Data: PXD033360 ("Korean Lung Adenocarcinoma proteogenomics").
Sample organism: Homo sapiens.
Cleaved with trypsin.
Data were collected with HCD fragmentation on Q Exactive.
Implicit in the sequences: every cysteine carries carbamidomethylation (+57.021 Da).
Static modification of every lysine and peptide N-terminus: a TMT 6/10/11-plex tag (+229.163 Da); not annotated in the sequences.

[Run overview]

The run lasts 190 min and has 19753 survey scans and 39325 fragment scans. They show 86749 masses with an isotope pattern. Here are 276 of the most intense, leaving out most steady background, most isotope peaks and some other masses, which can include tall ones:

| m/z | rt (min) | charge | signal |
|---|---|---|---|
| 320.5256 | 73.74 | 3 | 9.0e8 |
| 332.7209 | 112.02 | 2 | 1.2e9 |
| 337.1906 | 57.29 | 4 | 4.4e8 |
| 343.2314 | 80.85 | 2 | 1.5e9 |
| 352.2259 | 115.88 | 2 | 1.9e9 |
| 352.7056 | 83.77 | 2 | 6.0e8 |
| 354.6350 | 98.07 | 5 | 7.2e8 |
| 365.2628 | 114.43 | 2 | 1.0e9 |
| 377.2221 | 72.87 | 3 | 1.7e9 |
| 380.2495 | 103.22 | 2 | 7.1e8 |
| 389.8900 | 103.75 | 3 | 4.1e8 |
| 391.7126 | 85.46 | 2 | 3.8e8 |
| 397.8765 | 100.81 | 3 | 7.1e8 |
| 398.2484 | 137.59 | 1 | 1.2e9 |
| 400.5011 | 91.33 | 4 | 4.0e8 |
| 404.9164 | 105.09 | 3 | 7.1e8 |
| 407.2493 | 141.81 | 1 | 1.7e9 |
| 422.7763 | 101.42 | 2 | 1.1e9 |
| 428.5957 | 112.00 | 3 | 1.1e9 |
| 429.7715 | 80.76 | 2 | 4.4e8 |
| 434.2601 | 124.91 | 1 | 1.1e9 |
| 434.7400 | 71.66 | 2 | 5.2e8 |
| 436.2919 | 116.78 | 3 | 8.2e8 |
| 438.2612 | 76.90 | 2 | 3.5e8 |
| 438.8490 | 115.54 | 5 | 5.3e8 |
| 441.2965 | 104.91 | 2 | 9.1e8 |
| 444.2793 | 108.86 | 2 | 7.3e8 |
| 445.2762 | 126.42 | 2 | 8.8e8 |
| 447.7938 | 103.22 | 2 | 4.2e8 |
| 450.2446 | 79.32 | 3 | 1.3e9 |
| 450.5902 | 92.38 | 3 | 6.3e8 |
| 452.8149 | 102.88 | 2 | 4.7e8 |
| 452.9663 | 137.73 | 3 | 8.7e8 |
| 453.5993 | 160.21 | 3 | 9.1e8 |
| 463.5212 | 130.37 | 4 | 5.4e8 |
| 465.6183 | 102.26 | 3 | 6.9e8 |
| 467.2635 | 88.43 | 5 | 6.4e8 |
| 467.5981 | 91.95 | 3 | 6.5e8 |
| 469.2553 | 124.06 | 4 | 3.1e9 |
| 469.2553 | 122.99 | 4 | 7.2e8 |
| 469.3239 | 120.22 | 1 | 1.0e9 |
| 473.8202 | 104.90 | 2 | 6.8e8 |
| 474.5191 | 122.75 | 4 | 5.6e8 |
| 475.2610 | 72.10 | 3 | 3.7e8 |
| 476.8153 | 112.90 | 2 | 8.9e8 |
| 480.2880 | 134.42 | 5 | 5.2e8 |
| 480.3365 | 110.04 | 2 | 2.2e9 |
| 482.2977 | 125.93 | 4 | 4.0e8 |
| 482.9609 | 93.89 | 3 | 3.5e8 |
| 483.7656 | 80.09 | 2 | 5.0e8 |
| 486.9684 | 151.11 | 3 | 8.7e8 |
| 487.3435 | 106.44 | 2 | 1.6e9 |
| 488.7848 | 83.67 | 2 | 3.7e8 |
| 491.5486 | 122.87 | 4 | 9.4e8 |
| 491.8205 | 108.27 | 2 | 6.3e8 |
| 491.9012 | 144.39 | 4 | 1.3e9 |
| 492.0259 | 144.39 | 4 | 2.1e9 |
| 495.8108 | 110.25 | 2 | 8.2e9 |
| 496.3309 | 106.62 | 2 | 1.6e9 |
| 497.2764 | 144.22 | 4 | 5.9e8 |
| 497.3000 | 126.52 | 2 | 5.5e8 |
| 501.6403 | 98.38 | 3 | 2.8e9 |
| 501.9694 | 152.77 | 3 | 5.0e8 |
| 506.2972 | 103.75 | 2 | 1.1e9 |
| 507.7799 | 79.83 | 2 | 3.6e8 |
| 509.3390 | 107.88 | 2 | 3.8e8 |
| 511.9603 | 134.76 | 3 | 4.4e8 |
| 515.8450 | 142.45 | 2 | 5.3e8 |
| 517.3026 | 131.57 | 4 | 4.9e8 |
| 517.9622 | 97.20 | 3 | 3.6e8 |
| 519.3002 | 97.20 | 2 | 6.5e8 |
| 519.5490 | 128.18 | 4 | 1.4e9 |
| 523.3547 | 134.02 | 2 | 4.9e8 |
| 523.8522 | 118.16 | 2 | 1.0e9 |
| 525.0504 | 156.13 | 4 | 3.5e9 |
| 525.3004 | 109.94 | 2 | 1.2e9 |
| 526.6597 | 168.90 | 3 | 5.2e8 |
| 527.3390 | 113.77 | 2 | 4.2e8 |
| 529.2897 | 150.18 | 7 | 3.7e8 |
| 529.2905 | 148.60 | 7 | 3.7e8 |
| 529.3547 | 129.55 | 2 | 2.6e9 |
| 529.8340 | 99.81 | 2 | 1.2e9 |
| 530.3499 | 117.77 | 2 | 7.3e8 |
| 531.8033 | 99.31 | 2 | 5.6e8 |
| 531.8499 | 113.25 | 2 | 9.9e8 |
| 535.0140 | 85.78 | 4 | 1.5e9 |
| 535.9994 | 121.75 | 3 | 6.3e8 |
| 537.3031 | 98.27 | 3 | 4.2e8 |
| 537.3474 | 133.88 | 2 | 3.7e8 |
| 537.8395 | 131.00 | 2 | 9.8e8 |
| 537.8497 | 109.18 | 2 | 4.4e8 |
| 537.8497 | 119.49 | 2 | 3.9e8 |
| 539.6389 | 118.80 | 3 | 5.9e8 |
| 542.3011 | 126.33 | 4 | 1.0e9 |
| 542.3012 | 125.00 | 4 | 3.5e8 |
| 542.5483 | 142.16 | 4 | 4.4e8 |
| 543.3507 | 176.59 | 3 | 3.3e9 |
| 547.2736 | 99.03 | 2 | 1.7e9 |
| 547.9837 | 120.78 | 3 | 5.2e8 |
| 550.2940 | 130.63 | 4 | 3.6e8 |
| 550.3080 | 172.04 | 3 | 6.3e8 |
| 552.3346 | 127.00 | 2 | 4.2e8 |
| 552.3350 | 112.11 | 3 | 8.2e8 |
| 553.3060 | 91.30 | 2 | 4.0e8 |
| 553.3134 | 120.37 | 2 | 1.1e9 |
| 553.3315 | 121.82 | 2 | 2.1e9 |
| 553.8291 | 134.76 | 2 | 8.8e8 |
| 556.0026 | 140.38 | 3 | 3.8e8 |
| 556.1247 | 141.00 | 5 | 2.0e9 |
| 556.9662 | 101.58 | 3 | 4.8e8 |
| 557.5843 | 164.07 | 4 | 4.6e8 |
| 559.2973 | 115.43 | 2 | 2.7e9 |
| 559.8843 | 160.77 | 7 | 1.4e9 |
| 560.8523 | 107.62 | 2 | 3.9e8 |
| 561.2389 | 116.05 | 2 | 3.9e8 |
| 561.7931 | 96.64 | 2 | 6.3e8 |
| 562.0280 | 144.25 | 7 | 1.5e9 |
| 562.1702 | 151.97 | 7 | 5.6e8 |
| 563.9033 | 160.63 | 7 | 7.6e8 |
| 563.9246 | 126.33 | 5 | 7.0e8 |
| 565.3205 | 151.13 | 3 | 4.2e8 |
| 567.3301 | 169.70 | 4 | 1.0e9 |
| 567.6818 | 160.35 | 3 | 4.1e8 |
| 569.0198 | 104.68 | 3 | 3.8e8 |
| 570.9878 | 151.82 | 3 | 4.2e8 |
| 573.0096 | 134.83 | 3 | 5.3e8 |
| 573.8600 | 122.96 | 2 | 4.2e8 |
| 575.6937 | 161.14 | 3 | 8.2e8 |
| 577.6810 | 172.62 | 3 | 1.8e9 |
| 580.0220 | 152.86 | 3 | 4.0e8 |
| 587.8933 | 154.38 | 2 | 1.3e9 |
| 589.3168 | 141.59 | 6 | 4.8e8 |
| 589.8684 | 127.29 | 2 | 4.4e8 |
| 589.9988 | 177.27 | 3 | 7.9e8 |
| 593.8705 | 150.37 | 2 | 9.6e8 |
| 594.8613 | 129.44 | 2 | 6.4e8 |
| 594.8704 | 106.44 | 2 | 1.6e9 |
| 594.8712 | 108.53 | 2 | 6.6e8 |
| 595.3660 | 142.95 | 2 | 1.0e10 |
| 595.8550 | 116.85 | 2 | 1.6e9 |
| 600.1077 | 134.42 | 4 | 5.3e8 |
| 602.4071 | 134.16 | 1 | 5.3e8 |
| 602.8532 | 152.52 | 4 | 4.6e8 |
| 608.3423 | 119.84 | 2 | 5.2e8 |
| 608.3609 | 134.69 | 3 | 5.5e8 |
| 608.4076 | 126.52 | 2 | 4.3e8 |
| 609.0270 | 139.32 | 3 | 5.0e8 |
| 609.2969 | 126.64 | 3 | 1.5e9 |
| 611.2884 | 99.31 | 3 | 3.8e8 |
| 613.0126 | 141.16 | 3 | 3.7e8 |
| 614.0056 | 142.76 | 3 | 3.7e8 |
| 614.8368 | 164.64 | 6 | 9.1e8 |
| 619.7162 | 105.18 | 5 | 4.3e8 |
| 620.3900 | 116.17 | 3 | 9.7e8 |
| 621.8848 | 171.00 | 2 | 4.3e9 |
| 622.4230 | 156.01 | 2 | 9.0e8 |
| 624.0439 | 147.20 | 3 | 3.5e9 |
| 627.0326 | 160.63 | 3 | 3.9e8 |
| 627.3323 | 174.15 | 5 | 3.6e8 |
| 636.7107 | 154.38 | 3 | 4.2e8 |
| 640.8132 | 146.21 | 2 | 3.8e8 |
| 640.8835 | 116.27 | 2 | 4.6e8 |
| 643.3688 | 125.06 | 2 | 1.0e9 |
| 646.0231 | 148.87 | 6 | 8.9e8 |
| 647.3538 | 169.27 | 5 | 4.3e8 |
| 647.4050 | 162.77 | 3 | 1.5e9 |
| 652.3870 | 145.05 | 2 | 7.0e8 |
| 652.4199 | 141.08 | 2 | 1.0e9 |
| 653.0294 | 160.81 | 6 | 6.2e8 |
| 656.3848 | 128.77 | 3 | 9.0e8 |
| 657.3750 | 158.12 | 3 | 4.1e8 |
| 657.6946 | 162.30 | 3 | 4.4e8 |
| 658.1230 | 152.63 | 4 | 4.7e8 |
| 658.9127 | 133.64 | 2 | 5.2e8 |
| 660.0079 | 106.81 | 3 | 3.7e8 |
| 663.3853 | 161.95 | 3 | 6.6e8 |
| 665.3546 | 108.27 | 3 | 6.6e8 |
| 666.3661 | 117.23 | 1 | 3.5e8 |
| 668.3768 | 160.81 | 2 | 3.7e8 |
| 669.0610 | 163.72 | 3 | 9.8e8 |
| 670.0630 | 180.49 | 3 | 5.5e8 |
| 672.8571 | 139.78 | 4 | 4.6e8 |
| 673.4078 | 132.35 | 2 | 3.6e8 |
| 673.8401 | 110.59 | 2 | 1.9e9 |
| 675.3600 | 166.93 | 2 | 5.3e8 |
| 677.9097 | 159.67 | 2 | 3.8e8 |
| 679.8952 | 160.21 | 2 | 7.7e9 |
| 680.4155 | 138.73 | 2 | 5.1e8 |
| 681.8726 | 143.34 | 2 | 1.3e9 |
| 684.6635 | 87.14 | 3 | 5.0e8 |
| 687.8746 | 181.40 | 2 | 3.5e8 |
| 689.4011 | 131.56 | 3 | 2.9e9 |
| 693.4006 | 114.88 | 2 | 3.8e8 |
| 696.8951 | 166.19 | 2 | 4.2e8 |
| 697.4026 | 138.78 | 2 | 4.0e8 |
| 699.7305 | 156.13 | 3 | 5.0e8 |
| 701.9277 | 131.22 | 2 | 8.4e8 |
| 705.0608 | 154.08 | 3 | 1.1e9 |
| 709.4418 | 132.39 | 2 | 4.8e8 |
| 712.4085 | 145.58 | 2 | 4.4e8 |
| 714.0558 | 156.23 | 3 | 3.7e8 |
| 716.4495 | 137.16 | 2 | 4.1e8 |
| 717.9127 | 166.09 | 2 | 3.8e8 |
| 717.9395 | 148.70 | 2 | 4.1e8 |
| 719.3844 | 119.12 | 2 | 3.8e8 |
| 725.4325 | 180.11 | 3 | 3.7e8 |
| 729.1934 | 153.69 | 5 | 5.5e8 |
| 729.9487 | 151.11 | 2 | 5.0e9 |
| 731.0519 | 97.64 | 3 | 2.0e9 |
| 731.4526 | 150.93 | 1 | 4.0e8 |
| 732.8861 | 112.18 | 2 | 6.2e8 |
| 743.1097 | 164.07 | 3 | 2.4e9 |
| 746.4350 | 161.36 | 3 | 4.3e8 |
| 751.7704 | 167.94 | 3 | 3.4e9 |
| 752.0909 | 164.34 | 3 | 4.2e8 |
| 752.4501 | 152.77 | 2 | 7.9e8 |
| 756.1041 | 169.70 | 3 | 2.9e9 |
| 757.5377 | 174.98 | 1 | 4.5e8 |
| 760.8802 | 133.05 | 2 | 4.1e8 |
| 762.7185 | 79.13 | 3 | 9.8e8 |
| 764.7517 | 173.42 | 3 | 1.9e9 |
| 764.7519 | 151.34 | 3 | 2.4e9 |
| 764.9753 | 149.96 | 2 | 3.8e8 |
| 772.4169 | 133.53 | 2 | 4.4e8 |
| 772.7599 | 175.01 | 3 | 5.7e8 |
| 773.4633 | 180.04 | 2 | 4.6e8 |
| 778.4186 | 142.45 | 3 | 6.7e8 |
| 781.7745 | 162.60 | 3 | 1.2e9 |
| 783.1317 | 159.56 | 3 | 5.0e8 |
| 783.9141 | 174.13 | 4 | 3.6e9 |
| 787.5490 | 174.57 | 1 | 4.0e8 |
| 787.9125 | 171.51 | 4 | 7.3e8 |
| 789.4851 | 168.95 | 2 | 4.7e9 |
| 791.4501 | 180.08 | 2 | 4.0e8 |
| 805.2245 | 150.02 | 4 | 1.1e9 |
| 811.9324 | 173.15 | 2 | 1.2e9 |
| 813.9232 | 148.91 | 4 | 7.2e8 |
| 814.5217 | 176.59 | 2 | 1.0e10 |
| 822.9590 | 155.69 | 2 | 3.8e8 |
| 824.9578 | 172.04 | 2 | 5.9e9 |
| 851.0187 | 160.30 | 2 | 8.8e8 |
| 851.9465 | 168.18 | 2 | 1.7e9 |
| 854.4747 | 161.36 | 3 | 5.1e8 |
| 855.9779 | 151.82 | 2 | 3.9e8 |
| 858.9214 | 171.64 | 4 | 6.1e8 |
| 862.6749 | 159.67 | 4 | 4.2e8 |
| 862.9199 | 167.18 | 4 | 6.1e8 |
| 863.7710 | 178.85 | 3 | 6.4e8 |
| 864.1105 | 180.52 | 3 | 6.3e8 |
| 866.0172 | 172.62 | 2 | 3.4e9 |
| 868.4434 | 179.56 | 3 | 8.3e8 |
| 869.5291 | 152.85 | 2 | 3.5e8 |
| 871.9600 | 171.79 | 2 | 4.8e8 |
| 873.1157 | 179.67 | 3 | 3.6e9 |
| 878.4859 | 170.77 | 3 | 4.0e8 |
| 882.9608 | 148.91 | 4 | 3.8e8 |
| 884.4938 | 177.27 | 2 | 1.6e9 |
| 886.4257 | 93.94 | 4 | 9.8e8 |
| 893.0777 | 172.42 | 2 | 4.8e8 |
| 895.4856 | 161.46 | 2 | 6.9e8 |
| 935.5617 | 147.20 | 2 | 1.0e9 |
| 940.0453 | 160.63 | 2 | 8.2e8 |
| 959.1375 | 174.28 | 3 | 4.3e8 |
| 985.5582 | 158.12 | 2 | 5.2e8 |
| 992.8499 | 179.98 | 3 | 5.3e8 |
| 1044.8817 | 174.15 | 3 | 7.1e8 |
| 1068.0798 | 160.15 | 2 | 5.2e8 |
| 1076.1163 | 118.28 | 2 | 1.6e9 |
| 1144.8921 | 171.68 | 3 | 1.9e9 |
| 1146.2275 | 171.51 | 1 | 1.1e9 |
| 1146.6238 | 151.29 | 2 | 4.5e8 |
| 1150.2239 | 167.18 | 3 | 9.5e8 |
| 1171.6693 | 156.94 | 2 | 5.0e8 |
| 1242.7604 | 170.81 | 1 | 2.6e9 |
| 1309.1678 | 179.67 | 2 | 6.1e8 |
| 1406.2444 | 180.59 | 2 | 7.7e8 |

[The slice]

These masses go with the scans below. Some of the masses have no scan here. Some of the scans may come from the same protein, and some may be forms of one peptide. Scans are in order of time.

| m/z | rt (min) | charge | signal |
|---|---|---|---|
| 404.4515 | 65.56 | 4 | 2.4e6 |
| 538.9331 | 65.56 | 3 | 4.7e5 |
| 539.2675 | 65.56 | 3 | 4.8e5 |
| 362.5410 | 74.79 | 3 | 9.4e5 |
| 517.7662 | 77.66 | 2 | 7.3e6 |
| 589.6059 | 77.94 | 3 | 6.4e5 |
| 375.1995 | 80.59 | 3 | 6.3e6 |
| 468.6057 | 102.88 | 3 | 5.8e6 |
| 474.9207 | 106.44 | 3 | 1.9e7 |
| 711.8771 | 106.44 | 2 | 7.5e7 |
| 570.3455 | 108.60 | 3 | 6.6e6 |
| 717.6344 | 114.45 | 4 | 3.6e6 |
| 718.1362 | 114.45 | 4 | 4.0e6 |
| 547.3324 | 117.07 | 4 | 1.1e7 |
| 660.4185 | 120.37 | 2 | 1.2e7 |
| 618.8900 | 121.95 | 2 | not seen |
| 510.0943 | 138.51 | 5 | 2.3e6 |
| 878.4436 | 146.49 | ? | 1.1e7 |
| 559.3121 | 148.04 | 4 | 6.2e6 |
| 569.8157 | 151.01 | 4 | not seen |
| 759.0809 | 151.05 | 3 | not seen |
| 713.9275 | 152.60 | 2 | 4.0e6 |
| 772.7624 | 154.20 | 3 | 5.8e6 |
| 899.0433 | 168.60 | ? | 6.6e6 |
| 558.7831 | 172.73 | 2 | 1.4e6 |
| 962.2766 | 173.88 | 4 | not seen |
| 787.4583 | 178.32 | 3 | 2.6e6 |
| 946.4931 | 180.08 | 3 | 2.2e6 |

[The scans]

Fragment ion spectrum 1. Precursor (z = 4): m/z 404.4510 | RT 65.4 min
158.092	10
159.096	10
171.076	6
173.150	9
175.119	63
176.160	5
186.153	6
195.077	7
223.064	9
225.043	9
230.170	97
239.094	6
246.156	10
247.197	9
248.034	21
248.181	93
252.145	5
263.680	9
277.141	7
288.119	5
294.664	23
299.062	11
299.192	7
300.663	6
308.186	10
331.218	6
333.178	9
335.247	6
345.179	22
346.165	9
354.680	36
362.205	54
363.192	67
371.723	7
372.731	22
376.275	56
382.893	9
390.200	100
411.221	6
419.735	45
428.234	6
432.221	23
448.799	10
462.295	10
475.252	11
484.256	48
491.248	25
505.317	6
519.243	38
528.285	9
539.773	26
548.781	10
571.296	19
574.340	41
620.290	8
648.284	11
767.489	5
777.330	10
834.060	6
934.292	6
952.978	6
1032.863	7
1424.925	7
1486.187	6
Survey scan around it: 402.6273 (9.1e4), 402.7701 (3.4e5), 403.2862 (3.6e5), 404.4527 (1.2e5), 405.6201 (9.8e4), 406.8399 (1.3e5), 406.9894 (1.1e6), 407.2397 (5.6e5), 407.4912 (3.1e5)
Rank 1: CEEELHRQER
Match confidence: 0.99
Source protein: Zinc finger FYVE domain-containing protein 1 (ZFYVE1, Q9HBF4)
Assigned peaks:
  158.092 y1-17
  175.119 y1
  230.170 whole tag
  294.664 y4(2+)
  354.680 y5-17(2+)
  362.205 a1
  363.192 y5(2+)
  390.200 b1
  411.221 y6-17(2+)
  419.735 y6(2+)
  432.221 y3
  475.252 y7-18(2+)
  484.256 y7(2+)
  491.248 a2
  519.243 b2
  539.773 y8-18(2+)
  548.781 y8(2+)
  571.296 y4-17
  620.290 a3
  648.284 b3
  777.330 b4

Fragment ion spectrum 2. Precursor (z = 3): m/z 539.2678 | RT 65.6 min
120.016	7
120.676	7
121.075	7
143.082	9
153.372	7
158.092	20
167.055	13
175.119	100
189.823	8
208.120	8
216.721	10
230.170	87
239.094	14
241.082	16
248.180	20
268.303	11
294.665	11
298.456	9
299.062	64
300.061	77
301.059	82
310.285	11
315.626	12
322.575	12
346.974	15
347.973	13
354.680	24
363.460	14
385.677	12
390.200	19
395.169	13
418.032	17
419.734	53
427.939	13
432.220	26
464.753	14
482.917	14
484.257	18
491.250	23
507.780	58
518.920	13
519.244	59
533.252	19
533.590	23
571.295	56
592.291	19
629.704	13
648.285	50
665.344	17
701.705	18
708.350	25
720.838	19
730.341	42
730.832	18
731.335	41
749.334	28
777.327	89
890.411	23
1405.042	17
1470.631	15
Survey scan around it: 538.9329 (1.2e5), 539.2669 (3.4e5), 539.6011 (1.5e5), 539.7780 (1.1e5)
Rank 1: CEEELHRQER as its M+1 isotope
Match confidence: 0.99
Source protein: Zinc finger FYVE domain-containing protein 1 (ZFYVE1, Q9HBF4)
Assigned peaks:
  158.092 y1-17
  175.119 y1
  230.170 whole tag
  294.665 y4(2+)
  354.680 y5-17(2+)
  390.200 b1
  419.734 y6(2+)
  432.220 y3
  484.257 y7(2+)
  491.250 a2
  519.244 b2
  533.252 precursor-17(3+)
  533.590 precursor-17(3+)+i
  571.295 y4-17
  592.291 b7(2+)
  648.285 b3
  708.350 y5-17
  720.838 b9(2+)
  749.334 a4
  777.327 b4
  890.411 b5

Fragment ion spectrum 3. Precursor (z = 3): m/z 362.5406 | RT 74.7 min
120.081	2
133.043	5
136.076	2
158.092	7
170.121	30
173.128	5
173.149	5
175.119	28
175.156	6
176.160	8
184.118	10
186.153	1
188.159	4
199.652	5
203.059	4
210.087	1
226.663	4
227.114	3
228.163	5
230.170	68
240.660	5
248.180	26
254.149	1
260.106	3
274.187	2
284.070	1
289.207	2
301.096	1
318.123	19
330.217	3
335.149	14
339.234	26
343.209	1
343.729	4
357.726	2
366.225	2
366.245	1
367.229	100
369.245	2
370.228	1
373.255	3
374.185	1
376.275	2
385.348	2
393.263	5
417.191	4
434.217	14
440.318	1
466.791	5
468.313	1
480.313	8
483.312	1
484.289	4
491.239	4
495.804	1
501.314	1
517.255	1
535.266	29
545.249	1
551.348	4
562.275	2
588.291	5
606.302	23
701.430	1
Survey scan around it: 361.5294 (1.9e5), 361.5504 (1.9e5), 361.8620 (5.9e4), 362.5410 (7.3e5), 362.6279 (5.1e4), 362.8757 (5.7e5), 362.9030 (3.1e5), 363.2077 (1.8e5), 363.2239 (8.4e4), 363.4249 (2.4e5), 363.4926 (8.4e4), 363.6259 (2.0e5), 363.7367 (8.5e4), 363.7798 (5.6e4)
Rank 1: HIATVCR
Match confidence: 0.99
Source protein: EGF domain-specific O-linked N-acetylglucosamine transferase (EOGT, Q5NDL2)
Assigned peaks:
  133.043 immonium C(cam)
  158.092 y1-17
  175.119 y1
  184.118 b1(2+)
  230.170 whole tag
  240.660 b2(2+)
  260.106 int VC
  318.123 y2-17
  335.149 y2
  339.234 a1
  367.229 b1
  417.191 y3-17
  434.217 y3
  480.313 b2
  517.255 y4-18
  535.266 y4
  551.348 b3
  588.291 y5-18
  606.302 y5

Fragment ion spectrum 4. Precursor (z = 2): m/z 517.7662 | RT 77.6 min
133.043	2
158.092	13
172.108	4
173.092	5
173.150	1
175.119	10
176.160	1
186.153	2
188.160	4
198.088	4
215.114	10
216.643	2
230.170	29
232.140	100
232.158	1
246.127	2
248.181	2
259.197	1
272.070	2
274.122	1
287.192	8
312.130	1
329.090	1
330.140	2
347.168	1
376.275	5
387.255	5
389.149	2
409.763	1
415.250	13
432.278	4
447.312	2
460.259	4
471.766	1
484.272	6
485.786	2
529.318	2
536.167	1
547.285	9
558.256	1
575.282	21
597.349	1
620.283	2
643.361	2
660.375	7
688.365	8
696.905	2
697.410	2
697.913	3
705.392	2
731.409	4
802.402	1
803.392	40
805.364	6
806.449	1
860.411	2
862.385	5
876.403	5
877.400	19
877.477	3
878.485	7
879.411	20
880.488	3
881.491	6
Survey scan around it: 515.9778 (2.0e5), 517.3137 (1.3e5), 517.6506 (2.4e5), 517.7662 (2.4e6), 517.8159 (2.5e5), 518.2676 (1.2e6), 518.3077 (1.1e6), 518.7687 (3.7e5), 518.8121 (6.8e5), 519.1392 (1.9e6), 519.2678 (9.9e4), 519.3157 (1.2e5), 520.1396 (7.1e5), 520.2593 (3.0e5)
Rank 1: GQCLDGR
Match confidence: 0.99
Source protein: Tenascin-X (TNXB, P22105)
Assigned peaks:
  133.043 immonium C(cam)
  158.092 y1-17
  175.119 y1
  215.114 y2-17
  230.170 whole tag
  232.140 y2
  246.127 int CL-28
  259.197 a1
  274.122 int CL
  287.192 b1
  330.140 y3-17
  347.168 y3
  387.255 a2
  389.149 int CLD
  415.250 b2
  547.285 a3
  558.256 b3-17
  575.282 b3
  620.283 y5
  660.375 a4
  688.365 b4
  803.392 b5
  860.411 b6

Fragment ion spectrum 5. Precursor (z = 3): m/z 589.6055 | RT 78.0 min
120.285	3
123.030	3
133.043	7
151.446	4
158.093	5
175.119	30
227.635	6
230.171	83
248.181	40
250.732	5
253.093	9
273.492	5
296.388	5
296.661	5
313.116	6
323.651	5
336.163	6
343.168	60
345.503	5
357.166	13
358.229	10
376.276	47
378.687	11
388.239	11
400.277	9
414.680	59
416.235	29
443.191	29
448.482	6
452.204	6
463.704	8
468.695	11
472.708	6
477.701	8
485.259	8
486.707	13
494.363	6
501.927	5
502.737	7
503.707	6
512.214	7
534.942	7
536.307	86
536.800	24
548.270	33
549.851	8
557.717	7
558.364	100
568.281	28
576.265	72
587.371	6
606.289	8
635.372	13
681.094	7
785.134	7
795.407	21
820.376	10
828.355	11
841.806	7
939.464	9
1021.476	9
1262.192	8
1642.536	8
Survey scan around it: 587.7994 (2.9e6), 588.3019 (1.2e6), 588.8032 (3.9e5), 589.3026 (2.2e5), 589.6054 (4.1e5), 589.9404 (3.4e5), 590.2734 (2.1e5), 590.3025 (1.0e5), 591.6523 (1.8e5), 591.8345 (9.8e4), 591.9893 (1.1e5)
Rank 1: GECHDGSCVCK
Match confidence: 0.99
Source protein: Tenascin-X (TNXB, P22105)
Assigned peaks:
  133.043 immonium C(cam)
  230.171 whole tag
  253.093 int HD
  357.166 b4(2+)
  376.276 y1
  388.239 a2
  414.680 b5(2+)
  416.235 b2
  443.191 b6(2+)
  477.701 b7-18(2+)
  486.707 b7(2+)
  536.307 y2
  548.270 a3
  557.717 b8-18(2+)
  576.265 b3
  635.372 y3
  795.407 y4
  828.355 b5
  939.464 y6

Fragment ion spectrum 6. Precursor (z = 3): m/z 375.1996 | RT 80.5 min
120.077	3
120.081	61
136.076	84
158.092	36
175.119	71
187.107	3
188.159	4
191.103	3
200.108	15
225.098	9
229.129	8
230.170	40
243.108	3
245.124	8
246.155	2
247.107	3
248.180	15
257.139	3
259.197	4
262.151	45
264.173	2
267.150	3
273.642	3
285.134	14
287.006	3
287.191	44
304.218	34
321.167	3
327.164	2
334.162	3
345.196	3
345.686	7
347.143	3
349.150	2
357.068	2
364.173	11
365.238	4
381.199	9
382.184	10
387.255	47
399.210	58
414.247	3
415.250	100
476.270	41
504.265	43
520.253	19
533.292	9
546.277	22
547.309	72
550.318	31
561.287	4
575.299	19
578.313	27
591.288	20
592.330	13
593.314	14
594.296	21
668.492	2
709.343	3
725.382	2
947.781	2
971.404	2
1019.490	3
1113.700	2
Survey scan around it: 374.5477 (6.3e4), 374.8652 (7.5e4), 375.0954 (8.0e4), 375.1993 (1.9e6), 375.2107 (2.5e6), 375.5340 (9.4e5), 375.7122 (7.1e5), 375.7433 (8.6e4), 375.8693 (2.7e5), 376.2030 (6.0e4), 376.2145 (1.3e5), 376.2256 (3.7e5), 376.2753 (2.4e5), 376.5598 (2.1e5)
Rank 1: GQYFHSR
Match confidence: 0.99
Source protein: Flavin-containing monooxygenase 5 (FMO5, P49326) (or a close relative)
Assigned peaks:
  120.081 immonium F
  136.076 immonium Y
  158.092 y1-17
  175.119 y1
  191.103 y3-18(2+)
  200.108 y3(2+)
  225.098 int HS
  230.170 whole tag
  245.124 y2-17
  257.139 int FH-28
  259.197 a1
  262.151 y2
  273.642 y4(2+)
  285.134 int FH
  287.191 b1
  381.199 y3-18
  382.184 y3-17
  387.255 a2
  399.210 y3
  415.250 b2
  546.277 y4
  550.318 a3
  561.287 b3-17
  578.313 b3
  709.343 y5
  725.382 b4

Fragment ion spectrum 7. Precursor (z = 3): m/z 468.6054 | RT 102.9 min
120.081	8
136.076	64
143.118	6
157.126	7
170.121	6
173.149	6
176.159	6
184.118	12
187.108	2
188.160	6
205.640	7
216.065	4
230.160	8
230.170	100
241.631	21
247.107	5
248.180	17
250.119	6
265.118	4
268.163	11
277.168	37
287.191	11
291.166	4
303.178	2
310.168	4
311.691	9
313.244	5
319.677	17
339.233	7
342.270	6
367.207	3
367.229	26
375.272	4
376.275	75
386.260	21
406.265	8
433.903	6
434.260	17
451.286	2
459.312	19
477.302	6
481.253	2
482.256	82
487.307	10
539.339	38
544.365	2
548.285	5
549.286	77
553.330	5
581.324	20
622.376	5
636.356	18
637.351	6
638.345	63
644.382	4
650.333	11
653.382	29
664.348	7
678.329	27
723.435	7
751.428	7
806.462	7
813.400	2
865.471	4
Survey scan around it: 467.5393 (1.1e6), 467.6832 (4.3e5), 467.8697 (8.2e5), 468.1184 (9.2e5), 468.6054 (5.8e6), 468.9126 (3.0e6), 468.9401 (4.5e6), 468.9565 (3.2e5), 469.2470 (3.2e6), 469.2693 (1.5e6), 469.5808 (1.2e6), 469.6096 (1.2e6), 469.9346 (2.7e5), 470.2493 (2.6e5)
Rank 1: HDVGLNYK
Match confidence: 0.99
Source protein: Protein NDRG2 (NDRG2, Q9UN36)
Assigned peaks:
  136.076 immonium Y
  184.118 b1(2+)
  230.170 whole tag
  241.631 b2(2+)
  291.166 b3(2+)
  319.677 b4(2+)
  339.233 a1
  367.229 b1
  376.275 y1
  482.256 b2
  539.339 y2
  553.330 a3
  581.324 b3
  636.356 y3-17
  638.345 b4
  653.382 y3
  723.435 a5
  751.428 b5
  806.462 y5-17
  865.471 b6

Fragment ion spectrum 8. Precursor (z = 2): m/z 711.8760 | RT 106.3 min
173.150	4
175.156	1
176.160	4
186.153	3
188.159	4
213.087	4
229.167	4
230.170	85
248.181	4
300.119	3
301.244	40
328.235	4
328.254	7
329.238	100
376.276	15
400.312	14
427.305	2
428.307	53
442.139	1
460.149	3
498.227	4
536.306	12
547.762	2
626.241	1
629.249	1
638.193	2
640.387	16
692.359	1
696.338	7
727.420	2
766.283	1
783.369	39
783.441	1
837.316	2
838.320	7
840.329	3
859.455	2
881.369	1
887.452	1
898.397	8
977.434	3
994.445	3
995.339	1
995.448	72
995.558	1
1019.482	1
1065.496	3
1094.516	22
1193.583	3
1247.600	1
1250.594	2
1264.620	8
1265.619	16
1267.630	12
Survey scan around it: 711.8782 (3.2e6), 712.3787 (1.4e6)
Rank 1: VVPDSCCK
Match confidence: 0.99
Source protein: CD151 antigen (CD151, P48509)
Assigned peaks:
  213.087 int PD
  230.170 whole tag
  300.119 int PDS
  301.244 a1
  329.238 b1
  376.276 y1
  400.312 a2
  428.307 b2
  460.149 int PDSC
  498.227 y6(2+)
  536.306 y2
  547.762 y7(2+)
  640.387 b4
  696.338 y3
  727.420 b5
  783.369 y4
  859.455 a6
  881.369 y5-17
  887.452 b6
  898.397 y5
  977.434 y6-18
  995.448 y6
  1094.516 y7

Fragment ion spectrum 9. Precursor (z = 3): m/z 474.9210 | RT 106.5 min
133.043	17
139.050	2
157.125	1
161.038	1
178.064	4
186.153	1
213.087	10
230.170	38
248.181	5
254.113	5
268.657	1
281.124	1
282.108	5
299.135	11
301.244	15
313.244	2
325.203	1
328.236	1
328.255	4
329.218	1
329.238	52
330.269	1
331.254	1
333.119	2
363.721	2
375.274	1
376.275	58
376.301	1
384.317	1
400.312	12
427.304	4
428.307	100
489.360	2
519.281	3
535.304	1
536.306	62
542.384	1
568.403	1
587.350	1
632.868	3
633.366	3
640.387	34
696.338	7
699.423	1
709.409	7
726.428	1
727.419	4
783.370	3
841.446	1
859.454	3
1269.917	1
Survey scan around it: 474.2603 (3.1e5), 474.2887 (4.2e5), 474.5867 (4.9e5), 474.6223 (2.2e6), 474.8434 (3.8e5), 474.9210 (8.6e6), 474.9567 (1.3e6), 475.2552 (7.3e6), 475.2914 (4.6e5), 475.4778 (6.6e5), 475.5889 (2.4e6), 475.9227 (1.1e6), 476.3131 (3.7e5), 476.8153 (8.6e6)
Same neutral mass as scan 8, at another charge and at about the same time. Recurring here: that scan's b1, b2, b4, b5, y1, y2, y3 and y4.
Rank 1: VVPDSCCK
Match confidence: 0.99
Source protein: CD151 antigen (CD151, P48509)
Assigned peaks:
  133.043 immonium C(cam)
  213.087 int PD
  230.170 whole tag
  268.657 y2(2+)
  301.244 a1
  329.238 b1
  376.275 y1
  400.312 a2
  428.307 b2
  519.281 y2-17
  536.306 y2
  640.387 b4
  696.338 y3
  699.423 a5
  709.409 b5-18
  727.419 b5
  783.370 y4

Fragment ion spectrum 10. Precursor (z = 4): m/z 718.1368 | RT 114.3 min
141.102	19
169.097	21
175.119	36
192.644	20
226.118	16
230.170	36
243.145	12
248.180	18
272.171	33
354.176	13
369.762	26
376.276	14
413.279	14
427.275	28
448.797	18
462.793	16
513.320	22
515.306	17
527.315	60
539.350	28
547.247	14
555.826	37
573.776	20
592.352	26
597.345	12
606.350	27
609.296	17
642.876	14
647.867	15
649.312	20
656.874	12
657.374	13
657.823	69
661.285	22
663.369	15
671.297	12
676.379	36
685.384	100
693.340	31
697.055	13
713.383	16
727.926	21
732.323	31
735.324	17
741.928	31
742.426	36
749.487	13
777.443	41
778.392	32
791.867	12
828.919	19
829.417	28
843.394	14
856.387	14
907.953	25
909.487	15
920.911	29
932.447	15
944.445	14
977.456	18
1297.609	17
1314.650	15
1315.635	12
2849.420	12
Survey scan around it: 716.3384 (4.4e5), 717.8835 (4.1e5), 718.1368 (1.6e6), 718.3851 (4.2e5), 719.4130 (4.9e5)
Rank 1: RLGPLSAEGTTGLAPAGQTSEESRPR as its M+2 isotope
Match confidence: 0.99
Source protein: Tenascin-X (TNXB, P22105) (or a close relative)
Assigned peaks:
  141.102 int AP-28
  169.097 int AP
  175.119 y1
  226.118 int PAG
  230.170 whole tag
  272.171 y2
  354.176 int PAGQ
  427.275 b6(2+)
  462.793 b7(2+)
  515.306 y4
  527.315 b8(2+)
  539.350 b3-17
  555.826 b9(2+)
  573.776 y10(2+)
  597.345 b10-18(2+)
  606.350 b10(2+)
  609.296 y11(2+)
  647.867 b11-18(2+)
  649.312 y12-17(2+)
  656.874 b11(2+)
  657.374 b11(2+)+i
  657.823 y12(2+)
  676.379 b12-18(2+)
  685.384 b12(2+)
  693.340 y13(2+)
  713.383 precursor-17(4+)
  741.928 b13(2+)
  742.426 b13(2+)+i
  749.487 b5-17
  777.443 b14(2+)
  778.392 y15(2+)
  828.919 y16(2+)
  829.417 y16(2+)+i
  843.394 y7-17
  907.953 y18(2+)
  944.445 y8-17
  1297.609 y12-17

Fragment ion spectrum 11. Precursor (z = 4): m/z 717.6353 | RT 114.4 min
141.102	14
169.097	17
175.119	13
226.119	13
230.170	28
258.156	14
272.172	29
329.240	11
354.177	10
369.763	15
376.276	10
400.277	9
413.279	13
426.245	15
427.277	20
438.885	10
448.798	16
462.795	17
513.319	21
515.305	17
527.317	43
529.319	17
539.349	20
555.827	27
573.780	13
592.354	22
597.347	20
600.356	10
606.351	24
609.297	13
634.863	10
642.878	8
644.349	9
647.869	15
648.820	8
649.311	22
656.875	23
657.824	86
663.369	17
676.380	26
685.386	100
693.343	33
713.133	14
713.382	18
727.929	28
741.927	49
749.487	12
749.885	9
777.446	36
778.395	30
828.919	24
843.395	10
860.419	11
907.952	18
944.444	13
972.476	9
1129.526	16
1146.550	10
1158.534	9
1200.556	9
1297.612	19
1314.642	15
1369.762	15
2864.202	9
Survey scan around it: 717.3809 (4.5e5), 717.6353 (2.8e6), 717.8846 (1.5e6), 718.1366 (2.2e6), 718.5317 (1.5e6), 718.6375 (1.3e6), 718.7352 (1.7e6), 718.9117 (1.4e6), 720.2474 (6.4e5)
Rank 1: RLGPLSAEGTTGLAPAGQTSEESRPR
Match confidence: 0.99
Source protein: Tenascin-X (TNXB, P22105) (or a close relative)
Assigned peaks:
  141.102 int AP-28
  169.097 int AP
  175.119 y1
  226.119 int PAG
  230.170 whole tag
  258.156 y4(2+)
  272.172 y2
  354.177 int PAGQ
  427.277 b6(2+)
  438.885 y12(3+)
  462.795 b7(2+)
  515.305 y4
  527.317 b8(2+)
  539.349 b3-17
  555.827 b9(2+)
  573.780 y10(2+)
  597.347 b10-18(2+)
  606.351 b10(2+)
  609.297 y11(2+)
  644.349 y5
  647.869 b11-18(2+)
  648.820 y12-18(2+)
  649.311 y12-17(2+)
  656.875 b11(2+)
  657.824 y12(2+)
  676.380 b12-18(2+)
  685.386 b12(2+)
  693.343 y13(2+)
  713.133 precursor-18(4+)
  713.382 precursor-17(4+)
  741.927 b13(2+)
  749.487 b5-17
  749.885 y14(2+)
  777.446 b14(2+)
  778.395 y15(2+)
  828.919 y16(2+)
  843.395 y7-17
  860.419 y7
  907.952 y18(2+)
  944.444 y8-17
  972.476 y19(2+)
  1129.526 y10-17
  1146.550 y10
  1200.556 y11-17
  1297.612 y12-17
  1314.642 y12
  1369.762 b12

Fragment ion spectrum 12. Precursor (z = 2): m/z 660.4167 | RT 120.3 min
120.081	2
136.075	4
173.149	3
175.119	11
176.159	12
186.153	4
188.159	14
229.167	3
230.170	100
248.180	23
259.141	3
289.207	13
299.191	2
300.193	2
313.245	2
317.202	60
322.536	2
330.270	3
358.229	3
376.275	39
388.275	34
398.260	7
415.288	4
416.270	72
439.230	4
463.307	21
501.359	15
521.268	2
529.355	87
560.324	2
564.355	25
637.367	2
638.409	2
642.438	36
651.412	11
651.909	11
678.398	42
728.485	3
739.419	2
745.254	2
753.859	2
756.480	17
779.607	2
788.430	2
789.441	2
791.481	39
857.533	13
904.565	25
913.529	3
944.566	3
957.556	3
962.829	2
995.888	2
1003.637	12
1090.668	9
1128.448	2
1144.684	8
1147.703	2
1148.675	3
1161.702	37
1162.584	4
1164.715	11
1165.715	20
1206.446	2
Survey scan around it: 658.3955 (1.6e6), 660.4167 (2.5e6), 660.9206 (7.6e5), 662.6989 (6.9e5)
Rank 1: SVIINTSK
Match confidence: 0.99
Source protein: Flavin-containing monooxygenase 5 (FMO5, P49326)
Assigned peaks:
  230.170 whole tag
  289.207 a1
  317.202 b1
  376.275 y1
  388.275 a2
  398.260 b2-18
  416.270 b2
  463.307 y2
  501.359 a3
  529.355 b3
  564.355 y3
  642.438 b4
  651.412 precursor-18(2+)
  651.909 precursor-17(2+)
  678.398 y4
  728.485 a5
  756.480 b5
  791.481 y5
  857.533 b6
  904.565 y6
  944.566 b7
  1003.637 y7

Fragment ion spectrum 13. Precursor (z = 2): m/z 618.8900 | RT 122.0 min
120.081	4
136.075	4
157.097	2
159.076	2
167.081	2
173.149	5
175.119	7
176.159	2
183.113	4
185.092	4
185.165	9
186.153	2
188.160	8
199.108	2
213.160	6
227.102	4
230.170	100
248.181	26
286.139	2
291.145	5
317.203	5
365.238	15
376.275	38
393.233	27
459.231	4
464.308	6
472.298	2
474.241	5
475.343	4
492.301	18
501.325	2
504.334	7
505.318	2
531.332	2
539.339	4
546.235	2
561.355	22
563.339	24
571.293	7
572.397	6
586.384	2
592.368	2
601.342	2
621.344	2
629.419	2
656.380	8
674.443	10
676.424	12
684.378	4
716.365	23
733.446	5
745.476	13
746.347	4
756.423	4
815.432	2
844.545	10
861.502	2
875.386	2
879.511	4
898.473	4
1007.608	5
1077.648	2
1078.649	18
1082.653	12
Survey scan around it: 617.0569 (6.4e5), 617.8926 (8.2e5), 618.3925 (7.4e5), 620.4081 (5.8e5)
Rank 1: YVAIGQK
Match confidence: 0.99
Source protein: ATP synthase F(1) complex subunit alpha, mitochondrial (ATP5F1A, P25705)
Assigned peaks:
  136.075 immonium Y
  230.170 whole tag
  365.238 a1
  376.275 y1
  393.233 b1
  464.308 a2
  492.301 b2
  504.334 y2
  561.355 y3
  563.339 b3
  674.443 y4
  676.424 b4
  733.446 b5
  745.476 y5
  844.545 y6
  861.502 b6

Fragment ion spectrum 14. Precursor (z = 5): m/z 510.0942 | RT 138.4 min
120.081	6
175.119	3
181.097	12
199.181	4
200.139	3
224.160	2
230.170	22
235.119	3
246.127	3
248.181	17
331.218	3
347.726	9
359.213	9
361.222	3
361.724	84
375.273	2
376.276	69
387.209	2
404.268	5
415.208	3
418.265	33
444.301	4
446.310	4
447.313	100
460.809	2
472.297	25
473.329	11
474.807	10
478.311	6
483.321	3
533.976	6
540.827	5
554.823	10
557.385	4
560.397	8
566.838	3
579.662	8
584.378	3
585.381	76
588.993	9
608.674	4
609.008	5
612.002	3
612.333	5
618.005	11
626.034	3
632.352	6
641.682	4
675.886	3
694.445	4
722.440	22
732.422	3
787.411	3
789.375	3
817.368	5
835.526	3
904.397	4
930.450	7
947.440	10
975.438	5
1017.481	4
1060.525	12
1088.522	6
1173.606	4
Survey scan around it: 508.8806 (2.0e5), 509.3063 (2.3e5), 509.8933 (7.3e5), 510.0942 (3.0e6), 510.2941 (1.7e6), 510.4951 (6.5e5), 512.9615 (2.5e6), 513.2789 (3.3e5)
Rank 1: EIIHLLCIEPM[Oxidation]PHSAIAK
Match confidence: 0.90
Source protein: E3 ubiquitin-protein ligase UBR1 (UBR1, Q8IWV7)
Assigned peaks:
  224.160 y2(2+)
  230.170 whole tag
  235.119 int PH
  331.218 a1
  359.213 b1
  361.724 b4(2+)
  376.276 y1
  387.209 int LLC
  418.265 b5(2+)
  444.301 a2
  447.313 y2
  472.297 b2
  474.807 b6(2+)
  554.823 b7(2+)
  557.385 a3
  560.397 y3
  585.381 b3
  609.008 y14(3+)
  675.886 b9(2+)
  694.445 a4
  722.440 b4
  835.526 b5

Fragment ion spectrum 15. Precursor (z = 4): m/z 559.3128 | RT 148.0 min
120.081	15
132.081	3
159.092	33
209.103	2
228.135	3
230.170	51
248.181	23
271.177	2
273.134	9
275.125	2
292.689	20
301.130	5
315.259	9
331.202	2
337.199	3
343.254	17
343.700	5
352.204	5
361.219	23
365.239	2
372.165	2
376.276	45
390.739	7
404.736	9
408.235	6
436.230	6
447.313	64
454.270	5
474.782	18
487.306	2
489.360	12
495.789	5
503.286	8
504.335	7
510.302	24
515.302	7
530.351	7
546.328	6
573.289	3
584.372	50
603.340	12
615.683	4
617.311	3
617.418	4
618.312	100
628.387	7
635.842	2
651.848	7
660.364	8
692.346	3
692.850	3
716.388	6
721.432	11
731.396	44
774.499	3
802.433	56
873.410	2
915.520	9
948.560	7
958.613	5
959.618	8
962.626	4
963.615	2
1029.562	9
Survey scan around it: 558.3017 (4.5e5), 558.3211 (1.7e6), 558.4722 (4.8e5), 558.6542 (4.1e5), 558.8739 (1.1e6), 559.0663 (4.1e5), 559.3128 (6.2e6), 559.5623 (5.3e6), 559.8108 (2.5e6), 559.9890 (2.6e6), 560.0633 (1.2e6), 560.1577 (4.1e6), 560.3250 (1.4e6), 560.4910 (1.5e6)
Rank 1: ICDIAINWAGGLHHAK
Match confidence: 0.99
Source protein: Histone deacetylase 3 (HDAC3, O15379)
Assigned peaks:
  159.092 immonium W
  209.103 int HA
  228.135 int IN
  230.170 whole tag
  273.134 int NW-28
  275.125 int HH
  292.689 y3(2+)
  301.130 int NW
  315.259 a1
  343.254 b1
  361.219 y4(2+)
  372.165 int NWA
  376.276 y1
  447.313 y2
  474.782 y7(2+)
  503.286 b2
  510.302 y8(2+)
  584.372 y3
  603.340 y9(2+)
  618.312 b3
  651.848 y10-17(2+)
  660.364 y10(2+)
  721.432 y4
  731.396 b4
  802.433 b5
  915.520 b6
  948.560 y7
  1029.562 b7

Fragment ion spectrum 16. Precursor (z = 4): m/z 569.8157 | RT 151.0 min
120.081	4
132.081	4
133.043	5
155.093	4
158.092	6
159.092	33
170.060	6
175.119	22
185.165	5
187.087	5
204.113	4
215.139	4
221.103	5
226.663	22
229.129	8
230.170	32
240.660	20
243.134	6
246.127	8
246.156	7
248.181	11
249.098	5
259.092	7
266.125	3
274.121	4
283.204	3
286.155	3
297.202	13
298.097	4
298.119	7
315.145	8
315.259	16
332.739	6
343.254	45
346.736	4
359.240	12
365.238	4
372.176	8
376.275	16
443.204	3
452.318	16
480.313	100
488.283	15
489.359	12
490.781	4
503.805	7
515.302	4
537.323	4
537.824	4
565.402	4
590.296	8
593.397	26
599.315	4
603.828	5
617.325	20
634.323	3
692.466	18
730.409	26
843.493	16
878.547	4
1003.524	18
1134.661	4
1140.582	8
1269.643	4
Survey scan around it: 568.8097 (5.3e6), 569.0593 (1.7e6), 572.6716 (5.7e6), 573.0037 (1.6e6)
Rank 1: LHLVWQQHCIIEEIAR as its M+2 isotope
Match confidence: 0.99
Source protein: E3 ubiquitin-protein ligase UBR1 (UBR1, Q8IWV7)
Assigned peaks:
  133.043 immonium C(cam)
  158.092 y1-17
  159.092 immonium W
  175.119 y1
  215.139 int IE-28
  229.129 y2-17
  230.170 whole tag
  240.660 b2(2+)
  243.134 int IE
  246.127 int CI-28
  246.156 y2
  259.092 int EE
  266.125 int QH
  274.121 int CI
  286.155 int VW
  297.202 b3(2+)
  298.097 int HC
  315.145 int WQ
  315.259 a1
  343.254 b1
  346.736 b4(2+)
  359.240 y3
  372.176 int IEE
  443.204 int WQQ
  452.318 a2
  480.313 b2
  488.283 y4
  503.805 b6(2+)
  565.402 a3
  593.397 b3
  599.315 y5-18
  617.325 y5
  692.466 b4
  730.409 y6
  843.493 y7
  878.547 b5
  1003.524 y8
  1134.661 b7
  1140.582 y9

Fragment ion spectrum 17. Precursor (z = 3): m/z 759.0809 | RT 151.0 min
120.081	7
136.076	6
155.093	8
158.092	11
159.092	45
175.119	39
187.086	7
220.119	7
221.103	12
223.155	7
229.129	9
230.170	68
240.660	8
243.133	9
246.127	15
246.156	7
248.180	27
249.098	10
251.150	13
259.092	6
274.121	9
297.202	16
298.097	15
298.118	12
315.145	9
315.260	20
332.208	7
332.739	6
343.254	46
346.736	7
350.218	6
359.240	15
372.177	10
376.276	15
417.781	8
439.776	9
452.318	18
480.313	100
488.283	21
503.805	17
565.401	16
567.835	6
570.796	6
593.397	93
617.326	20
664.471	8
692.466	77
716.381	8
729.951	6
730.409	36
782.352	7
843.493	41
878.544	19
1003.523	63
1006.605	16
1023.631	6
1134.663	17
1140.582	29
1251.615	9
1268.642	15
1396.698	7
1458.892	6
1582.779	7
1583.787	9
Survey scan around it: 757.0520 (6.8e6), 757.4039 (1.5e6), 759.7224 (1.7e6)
Rank 1: LHLVWQQHCIIEEIAR as its M+1 isotope
Match confidence: 0.99
Source protein: E3 ubiquitin-protein ligase UBR1 (UBR1, Q8IWV7)
Assigned peaks:
  158.092 y1-17
  159.092 immonium W
  175.119 y1
  223.155 int HL-28
  229.129 y2-17
  230.170 whole tag
  240.660 b2(2+)
  243.133 int IE
  246.127 int CI-28
  246.156 y2
  251.150 int HL
  259.092 int EE
  274.121 int CI
  297.202 b3(2+)
  298.097 int HC
  315.145 int WQ
  315.260 a1
  343.254 b1
  346.736 b4(2+)
  350.218 int HLV
  359.240 y3
  372.177 int IEE
  439.776 b5(2+)
  452.318 a2
  480.313 b2
  488.283 y4
  503.805 b6(2+)
  565.401 a3
  567.835 b7(2+)
  570.796 y9(2+)
  593.397 b3
  617.326 y5
  664.471 a4
  692.466 b4
  716.381 b9(2+)
  730.409 y6
  843.493 y7
  878.544 b5
  1003.523 y8
  1006.605 b6
  1134.663 b7
  1140.582 y9
  1251.615 y10-17
  1268.642 y10
  1396.698 y11
  1582.779 y12
  1583.787 y12+i

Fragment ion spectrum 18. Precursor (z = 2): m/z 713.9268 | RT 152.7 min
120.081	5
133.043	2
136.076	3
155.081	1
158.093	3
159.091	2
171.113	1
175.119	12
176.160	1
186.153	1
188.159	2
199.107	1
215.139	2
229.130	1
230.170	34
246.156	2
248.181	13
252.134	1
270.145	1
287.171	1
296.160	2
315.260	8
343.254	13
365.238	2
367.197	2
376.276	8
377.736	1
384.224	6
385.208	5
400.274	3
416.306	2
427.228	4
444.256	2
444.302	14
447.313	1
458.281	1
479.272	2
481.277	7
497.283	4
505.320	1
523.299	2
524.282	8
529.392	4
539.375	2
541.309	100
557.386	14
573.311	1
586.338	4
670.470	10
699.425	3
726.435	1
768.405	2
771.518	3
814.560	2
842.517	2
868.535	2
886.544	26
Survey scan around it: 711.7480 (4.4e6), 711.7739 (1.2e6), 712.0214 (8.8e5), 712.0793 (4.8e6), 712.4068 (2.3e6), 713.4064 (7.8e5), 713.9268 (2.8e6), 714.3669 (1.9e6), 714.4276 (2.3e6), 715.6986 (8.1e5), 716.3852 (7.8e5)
Rank 1: LTLLTDPPTAR
Match confidence: 0.99
Source protein: Vacuolar protein sorting-associated protein 11 homolog (VPS11, Q9H270)
Assigned peaks:
  158.093 y1-17
  171.113 int PT-28
  175.119 y1
  199.107 int PT
  215.139 int TL
  229.130 y2-17
  230.170 whole tag
  246.156 y2
  252.134 int PTA-18
  270.145 int PTA
  296.160 int PPT
  315.260 a1
  343.254 b1
  367.197 int PPTA
  416.306 a2
  427.228 y4-17
  444.256 y4
  444.302 b2
  523.299 y5-18
  524.282 y5-17
  529.392 a3
  539.375 b3-18
  541.309 y5
  557.386 b3
  670.470 b4
  771.518 b5
  868.535 b6-18
  886.544 b6

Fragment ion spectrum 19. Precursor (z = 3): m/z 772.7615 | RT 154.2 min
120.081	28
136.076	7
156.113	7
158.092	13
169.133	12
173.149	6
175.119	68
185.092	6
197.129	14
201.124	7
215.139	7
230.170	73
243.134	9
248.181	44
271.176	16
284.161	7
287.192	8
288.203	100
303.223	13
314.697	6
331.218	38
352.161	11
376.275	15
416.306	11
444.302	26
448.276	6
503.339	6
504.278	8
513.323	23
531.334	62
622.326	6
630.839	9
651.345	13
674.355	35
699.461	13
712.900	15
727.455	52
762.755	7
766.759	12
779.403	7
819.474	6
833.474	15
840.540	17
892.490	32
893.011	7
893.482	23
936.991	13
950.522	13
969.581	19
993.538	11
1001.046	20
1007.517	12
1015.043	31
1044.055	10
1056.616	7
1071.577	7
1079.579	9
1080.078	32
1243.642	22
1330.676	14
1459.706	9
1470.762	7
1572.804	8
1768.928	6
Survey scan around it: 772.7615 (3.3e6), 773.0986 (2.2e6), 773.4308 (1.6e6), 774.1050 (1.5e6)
Rank 1: TLSPVLESPRDLQFSEIR
Match confidence: 0.99
Source protein: Tenascin-X (TNXB, P22105) (or a close relative)
Assigned peaks:
  120.081 immonium F
  158.092 y1-17
  169.133 int PV-28
  175.119 y1
  185.092 int SP
  197.129 int PV
  201.124 int LS
  215.139 int LE-28
  230.170 whole tag
  243.134 int LE
  271.176 y2-17
  284.161 int SPV
  288.203 y2
  303.223 a1
  331.218 b1
  416.306 a2
  444.302 b2
  503.339 a3
  504.278 y4
  513.323 b3-18
  531.334 b3
  622.326 y10-17(2+)
  630.839 y10(2+)
  651.345 y5
  674.355 y11(2+)
  699.461 a5
  712.900 b11(2+)
  727.455 b5
  766.759 precursor-18(3+)
  779.403 y6
  833.474 b13(2+)
  840.540 b6
  892.490 y7
  893.482 y15(2+)
  936.991 y16(2+)
  950.522 b15(2+)
  969.581 b7
  993.538 y17(2+)
  1007.517 y8
  1015.043 b16(2+)
  1056.616 b8
  1071.577 b17(2+)
  1243.642 y10-17
  1330.676 y11-17
  1459.706 y12-17
  1572.804 y13-17
  1768.928 y15-17

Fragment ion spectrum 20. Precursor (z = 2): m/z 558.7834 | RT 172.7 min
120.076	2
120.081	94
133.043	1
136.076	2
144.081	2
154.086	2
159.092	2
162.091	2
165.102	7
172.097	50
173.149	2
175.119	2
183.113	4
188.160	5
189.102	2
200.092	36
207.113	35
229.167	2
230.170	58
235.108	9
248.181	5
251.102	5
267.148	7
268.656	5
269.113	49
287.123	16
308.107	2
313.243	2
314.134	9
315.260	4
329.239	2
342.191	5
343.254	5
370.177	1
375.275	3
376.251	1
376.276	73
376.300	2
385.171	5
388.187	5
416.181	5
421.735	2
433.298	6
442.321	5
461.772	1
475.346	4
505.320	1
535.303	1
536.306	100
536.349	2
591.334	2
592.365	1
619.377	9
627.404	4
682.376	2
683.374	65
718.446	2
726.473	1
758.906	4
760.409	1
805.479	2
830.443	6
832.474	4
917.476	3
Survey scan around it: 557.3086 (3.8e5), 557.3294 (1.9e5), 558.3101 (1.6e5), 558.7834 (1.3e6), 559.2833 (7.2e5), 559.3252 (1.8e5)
Rank 1: unassigned

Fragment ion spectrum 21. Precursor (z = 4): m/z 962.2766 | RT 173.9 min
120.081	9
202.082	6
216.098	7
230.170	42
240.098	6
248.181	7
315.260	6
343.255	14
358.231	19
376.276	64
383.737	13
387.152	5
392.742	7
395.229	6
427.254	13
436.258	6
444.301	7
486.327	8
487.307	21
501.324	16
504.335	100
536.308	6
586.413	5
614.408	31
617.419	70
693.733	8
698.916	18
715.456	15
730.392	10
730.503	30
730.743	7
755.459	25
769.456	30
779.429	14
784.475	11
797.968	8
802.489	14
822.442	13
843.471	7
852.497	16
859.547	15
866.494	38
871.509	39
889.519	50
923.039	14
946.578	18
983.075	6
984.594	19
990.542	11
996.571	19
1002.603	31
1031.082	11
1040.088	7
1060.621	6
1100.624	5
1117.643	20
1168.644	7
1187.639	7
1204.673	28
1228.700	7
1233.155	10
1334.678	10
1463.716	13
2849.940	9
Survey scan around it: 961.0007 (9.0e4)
Rank 1: LTGLTSSIPEM[Oxidation]ILGHLFSQEELSGNSELIQK
Match confidence: 0.90
Source protein: Protein NDRG2 (NDRG2, Q9UN36)
Assigned peaks:
  120.081 immonium F
  202.082 int NS
  216.098 int SQ
  230.170 whole tag
  315.260 a1
  343.255 b1
  376.276 y1
  387.152 int QEE
  444.301 b2
  486.327 y2-18
  487.307 y2-17
  501.324 b3
  504.335 y2
  586.413 a4
  614.408 b4
  617.419 y3
  715.456 b5
  730.503 y4
  784.475 b6-18
  802.489 b6
  859.547 y5
  871.509 b7-18
  889.519 b7
  946.578 y6
  984.594 b8-18
  1002.603 b8
  1060.621 y7
  1100.624 y8-17
  1117.643 y8
  1187.639 y9-17
  1204.673 y9
  1228.700 b10

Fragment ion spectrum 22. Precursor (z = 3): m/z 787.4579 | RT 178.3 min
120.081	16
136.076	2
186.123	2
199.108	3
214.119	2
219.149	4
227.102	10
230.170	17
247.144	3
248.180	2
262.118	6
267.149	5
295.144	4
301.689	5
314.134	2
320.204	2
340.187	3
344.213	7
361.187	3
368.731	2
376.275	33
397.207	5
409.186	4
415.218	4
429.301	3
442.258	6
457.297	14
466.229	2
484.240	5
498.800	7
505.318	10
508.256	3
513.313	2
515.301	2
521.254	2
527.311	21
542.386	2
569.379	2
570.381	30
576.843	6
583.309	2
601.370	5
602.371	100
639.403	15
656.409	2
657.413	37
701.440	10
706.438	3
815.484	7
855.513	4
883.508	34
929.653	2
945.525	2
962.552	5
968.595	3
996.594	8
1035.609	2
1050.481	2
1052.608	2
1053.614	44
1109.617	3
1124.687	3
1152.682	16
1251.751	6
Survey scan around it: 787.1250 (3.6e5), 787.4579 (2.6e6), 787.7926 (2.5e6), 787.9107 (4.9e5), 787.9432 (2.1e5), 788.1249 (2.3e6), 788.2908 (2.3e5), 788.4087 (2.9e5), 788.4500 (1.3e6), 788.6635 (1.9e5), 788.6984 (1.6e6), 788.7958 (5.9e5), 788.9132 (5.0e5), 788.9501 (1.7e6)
Rank 1: NLISPELGVVFFNVPEK
Match confidence: 0.99
Source protein: Microtubule-associated protein 1A (MAP1A, P78559)
Assigned peaks:
  120.081 immonium F
  186.123 int NV-28
  199.108 int PE-28
  214.119 int NV
  219.149 int VF-28
  227.102 int PE
  230.170 whole tag
  247.144 int VF
  262.118 int FN
  267.149 int FF-28
  295.144 int FF
  301.689 y3(2+)
  314.134 int SPE
  340.187 int PEL
  344.213 b1
  361.187 int FNV
  376.275 y1
  397.207 int PELG
  409.186 int FFN
  429.301 a2
  457.297 b2
  505.318 y2
  508.256 int VFFN
  542.386 a3
  570.381 b3
  602.371 y3
  639.403 b4-18
  657.413 b4
  701.440 y4
  815.484 y5
  855.513 a6
  883.508 b6
  945.525 y6-17
  962.552 y6
  968.595 a7
  996.594 b7
  1035.609 b8-18
  1053.614 b8
  1109.617 y7
  1124.687 a9
  1152.682 b9
  1251.751 b10

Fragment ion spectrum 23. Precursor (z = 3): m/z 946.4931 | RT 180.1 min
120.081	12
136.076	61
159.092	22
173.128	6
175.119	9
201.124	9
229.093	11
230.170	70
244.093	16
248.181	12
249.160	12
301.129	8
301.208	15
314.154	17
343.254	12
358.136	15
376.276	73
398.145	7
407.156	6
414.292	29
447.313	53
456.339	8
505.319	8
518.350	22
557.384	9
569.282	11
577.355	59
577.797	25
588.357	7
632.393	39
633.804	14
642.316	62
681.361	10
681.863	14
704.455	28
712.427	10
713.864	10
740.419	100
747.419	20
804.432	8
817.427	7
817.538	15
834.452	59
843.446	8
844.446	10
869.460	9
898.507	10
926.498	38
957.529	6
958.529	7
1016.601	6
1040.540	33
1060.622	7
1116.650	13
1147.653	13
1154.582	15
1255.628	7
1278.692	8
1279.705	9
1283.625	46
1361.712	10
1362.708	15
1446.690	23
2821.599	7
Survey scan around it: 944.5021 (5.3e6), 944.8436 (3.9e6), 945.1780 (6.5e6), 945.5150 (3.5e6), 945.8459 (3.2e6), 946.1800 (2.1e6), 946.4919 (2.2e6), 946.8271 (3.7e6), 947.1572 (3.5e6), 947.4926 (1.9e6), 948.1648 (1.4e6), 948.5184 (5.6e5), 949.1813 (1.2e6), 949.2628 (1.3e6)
Rank 1: ALYYWNNEYIMSLISDNAAK
Match confidence: 0.99
Source protein: Isoform 4 of Serine/threonine-protein phosphatase 2A 56 kDa regulatory subunit gamma isoform (PPP2R5C, Q13362-4) (or a close relative)
Assigned peaks:
  136.076 immonium Y
  159.092 immonium W
  173.128 int SL-28
  201.124 int SL
  229.093 int NN
  230.170 whole tag
  244.093 int NE
  301.129 int WN
  301.208 b1
  358.136 int NNE
  376.276 y1
  407.156 int NEY
  414.292 b2
  447.313 y2
  518.350 y3
  577.355 b3
  632.393 y4
  712.427 a4
  740.419 b4
  747.419 y5
  817.427 y6-17
  834.452 y6
  898.507 a5
  926.498 b5
  1040.540 b6
  1060.622 y8
  1147.653 y9
  1154.582 b7
  1255.628 a8
  1278.692 y10
  1279.705 y10+i
  1283.625 b8
  1446.690 b9

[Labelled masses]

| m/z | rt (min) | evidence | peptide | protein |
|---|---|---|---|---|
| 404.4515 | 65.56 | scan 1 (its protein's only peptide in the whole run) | CEEELHRQER | ZFYVE1 (rests on one peptide) |
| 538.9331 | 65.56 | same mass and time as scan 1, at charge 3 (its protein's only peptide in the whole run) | CEEELHRQER | ZFYVE1 (rests on one peptide) |
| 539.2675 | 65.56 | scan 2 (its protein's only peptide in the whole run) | CEEELHRQER as its M+1 isotope | ZFYVE1 (rests on one peptide) |
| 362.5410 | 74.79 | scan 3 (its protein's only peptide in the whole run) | HIATVCR | EOGT (rests on one peptide) |
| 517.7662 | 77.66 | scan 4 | GQCLDGR | TNXB |
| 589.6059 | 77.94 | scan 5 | GECHDGSCVCK | TNXB |
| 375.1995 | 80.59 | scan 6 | GQYFHSR | FMO5 (or a close relative) |
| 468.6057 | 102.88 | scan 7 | HDVGLNYK | NDRG2 |
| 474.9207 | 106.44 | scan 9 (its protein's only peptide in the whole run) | VVPDSCCK | CD151 (rests on one peptide) |
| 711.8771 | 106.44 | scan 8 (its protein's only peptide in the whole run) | VVPDSCCK | CD151 (rests on one peptide) |
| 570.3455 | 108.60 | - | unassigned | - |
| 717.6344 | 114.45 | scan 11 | RLGPLSAEGTTGLAPAGQTSEESRPR | TNXB (or a close relative) |
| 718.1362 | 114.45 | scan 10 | RLGPLSAEGTTGLAPAGQTSEESRPR as its M+2 isotope | TNXB (or a close relative) |
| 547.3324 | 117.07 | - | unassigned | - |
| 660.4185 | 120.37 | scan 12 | SVIINTSK | FMO5 |
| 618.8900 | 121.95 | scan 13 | YVAIGQK | ATP5F1A |
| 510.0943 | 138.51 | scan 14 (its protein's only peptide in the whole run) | EIIHLLCIEPM[Oxidation]PHSAIAK | UBR1 (rests on one peptide) |
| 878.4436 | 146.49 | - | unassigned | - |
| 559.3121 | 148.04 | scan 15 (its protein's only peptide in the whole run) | ICDIAINWAGGLHHAK | HDAC3 (rests on one peptide) |
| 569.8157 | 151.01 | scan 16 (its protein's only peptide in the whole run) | LHLVWQQHCIIEEIAR as its M+2 isotope | UBR1 (rests on one peptide) |
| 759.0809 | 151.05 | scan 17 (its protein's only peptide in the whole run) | LHLVWQQHCIIEEIAR as its M+1 isotope | UBR1 (rests on one peptide) |
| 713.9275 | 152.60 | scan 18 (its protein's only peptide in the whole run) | LTLLTDPPTAR | VPS11 (rests on one peptide) |
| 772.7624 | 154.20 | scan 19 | TLSPVLESPRDLQFSEIR | TNXB (or a close relative) |
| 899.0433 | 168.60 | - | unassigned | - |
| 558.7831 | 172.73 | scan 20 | unassigned | - |
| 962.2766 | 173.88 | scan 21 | LTGLTSSIPEM[Oxidation]ILGHLFSQEELSGNSELIQK | NDRG2 |
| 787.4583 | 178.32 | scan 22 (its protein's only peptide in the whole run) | NLISPELGVVFFNVPEK | MAP1A (rests on one peptide) |
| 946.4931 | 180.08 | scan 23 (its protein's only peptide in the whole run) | ALYYWNNEYIMSLISDNAAK | PPP2R5C (or a close relative) (rests on one peptide) |

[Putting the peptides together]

- Scans 4, 5, 10, 11 and 19: 4 peptides of Tenascin-X (TNXB, P22105). These scans cover residues 567-573, 727-737, 3632-3657 and 3751-3768 of its 4244 residues. 2 of the peptides could also come from a close relative.
- Scans 6 and 12: 2 peptides of Flavin-containing monooxygenase 5 (FMO5, P49326). These scans cover residues 58-65 and 169-175 of its 533 residues. 1 of the peptides could also come from a close relative.
- Scans 7 and 21: 2 peptides of Protein NDRG2 (NDRG2, Q9UN36). These scans cover residues 69-76 and 186-216 of its 371 residues.
- Scans 14, 16 and 17: 2 peptides of E3 ubiquitin-protein ligase UBR1 (UBR1, Q8IWV7). These scans cover residues 771-788 and 1718-1733 of its 1749 residues.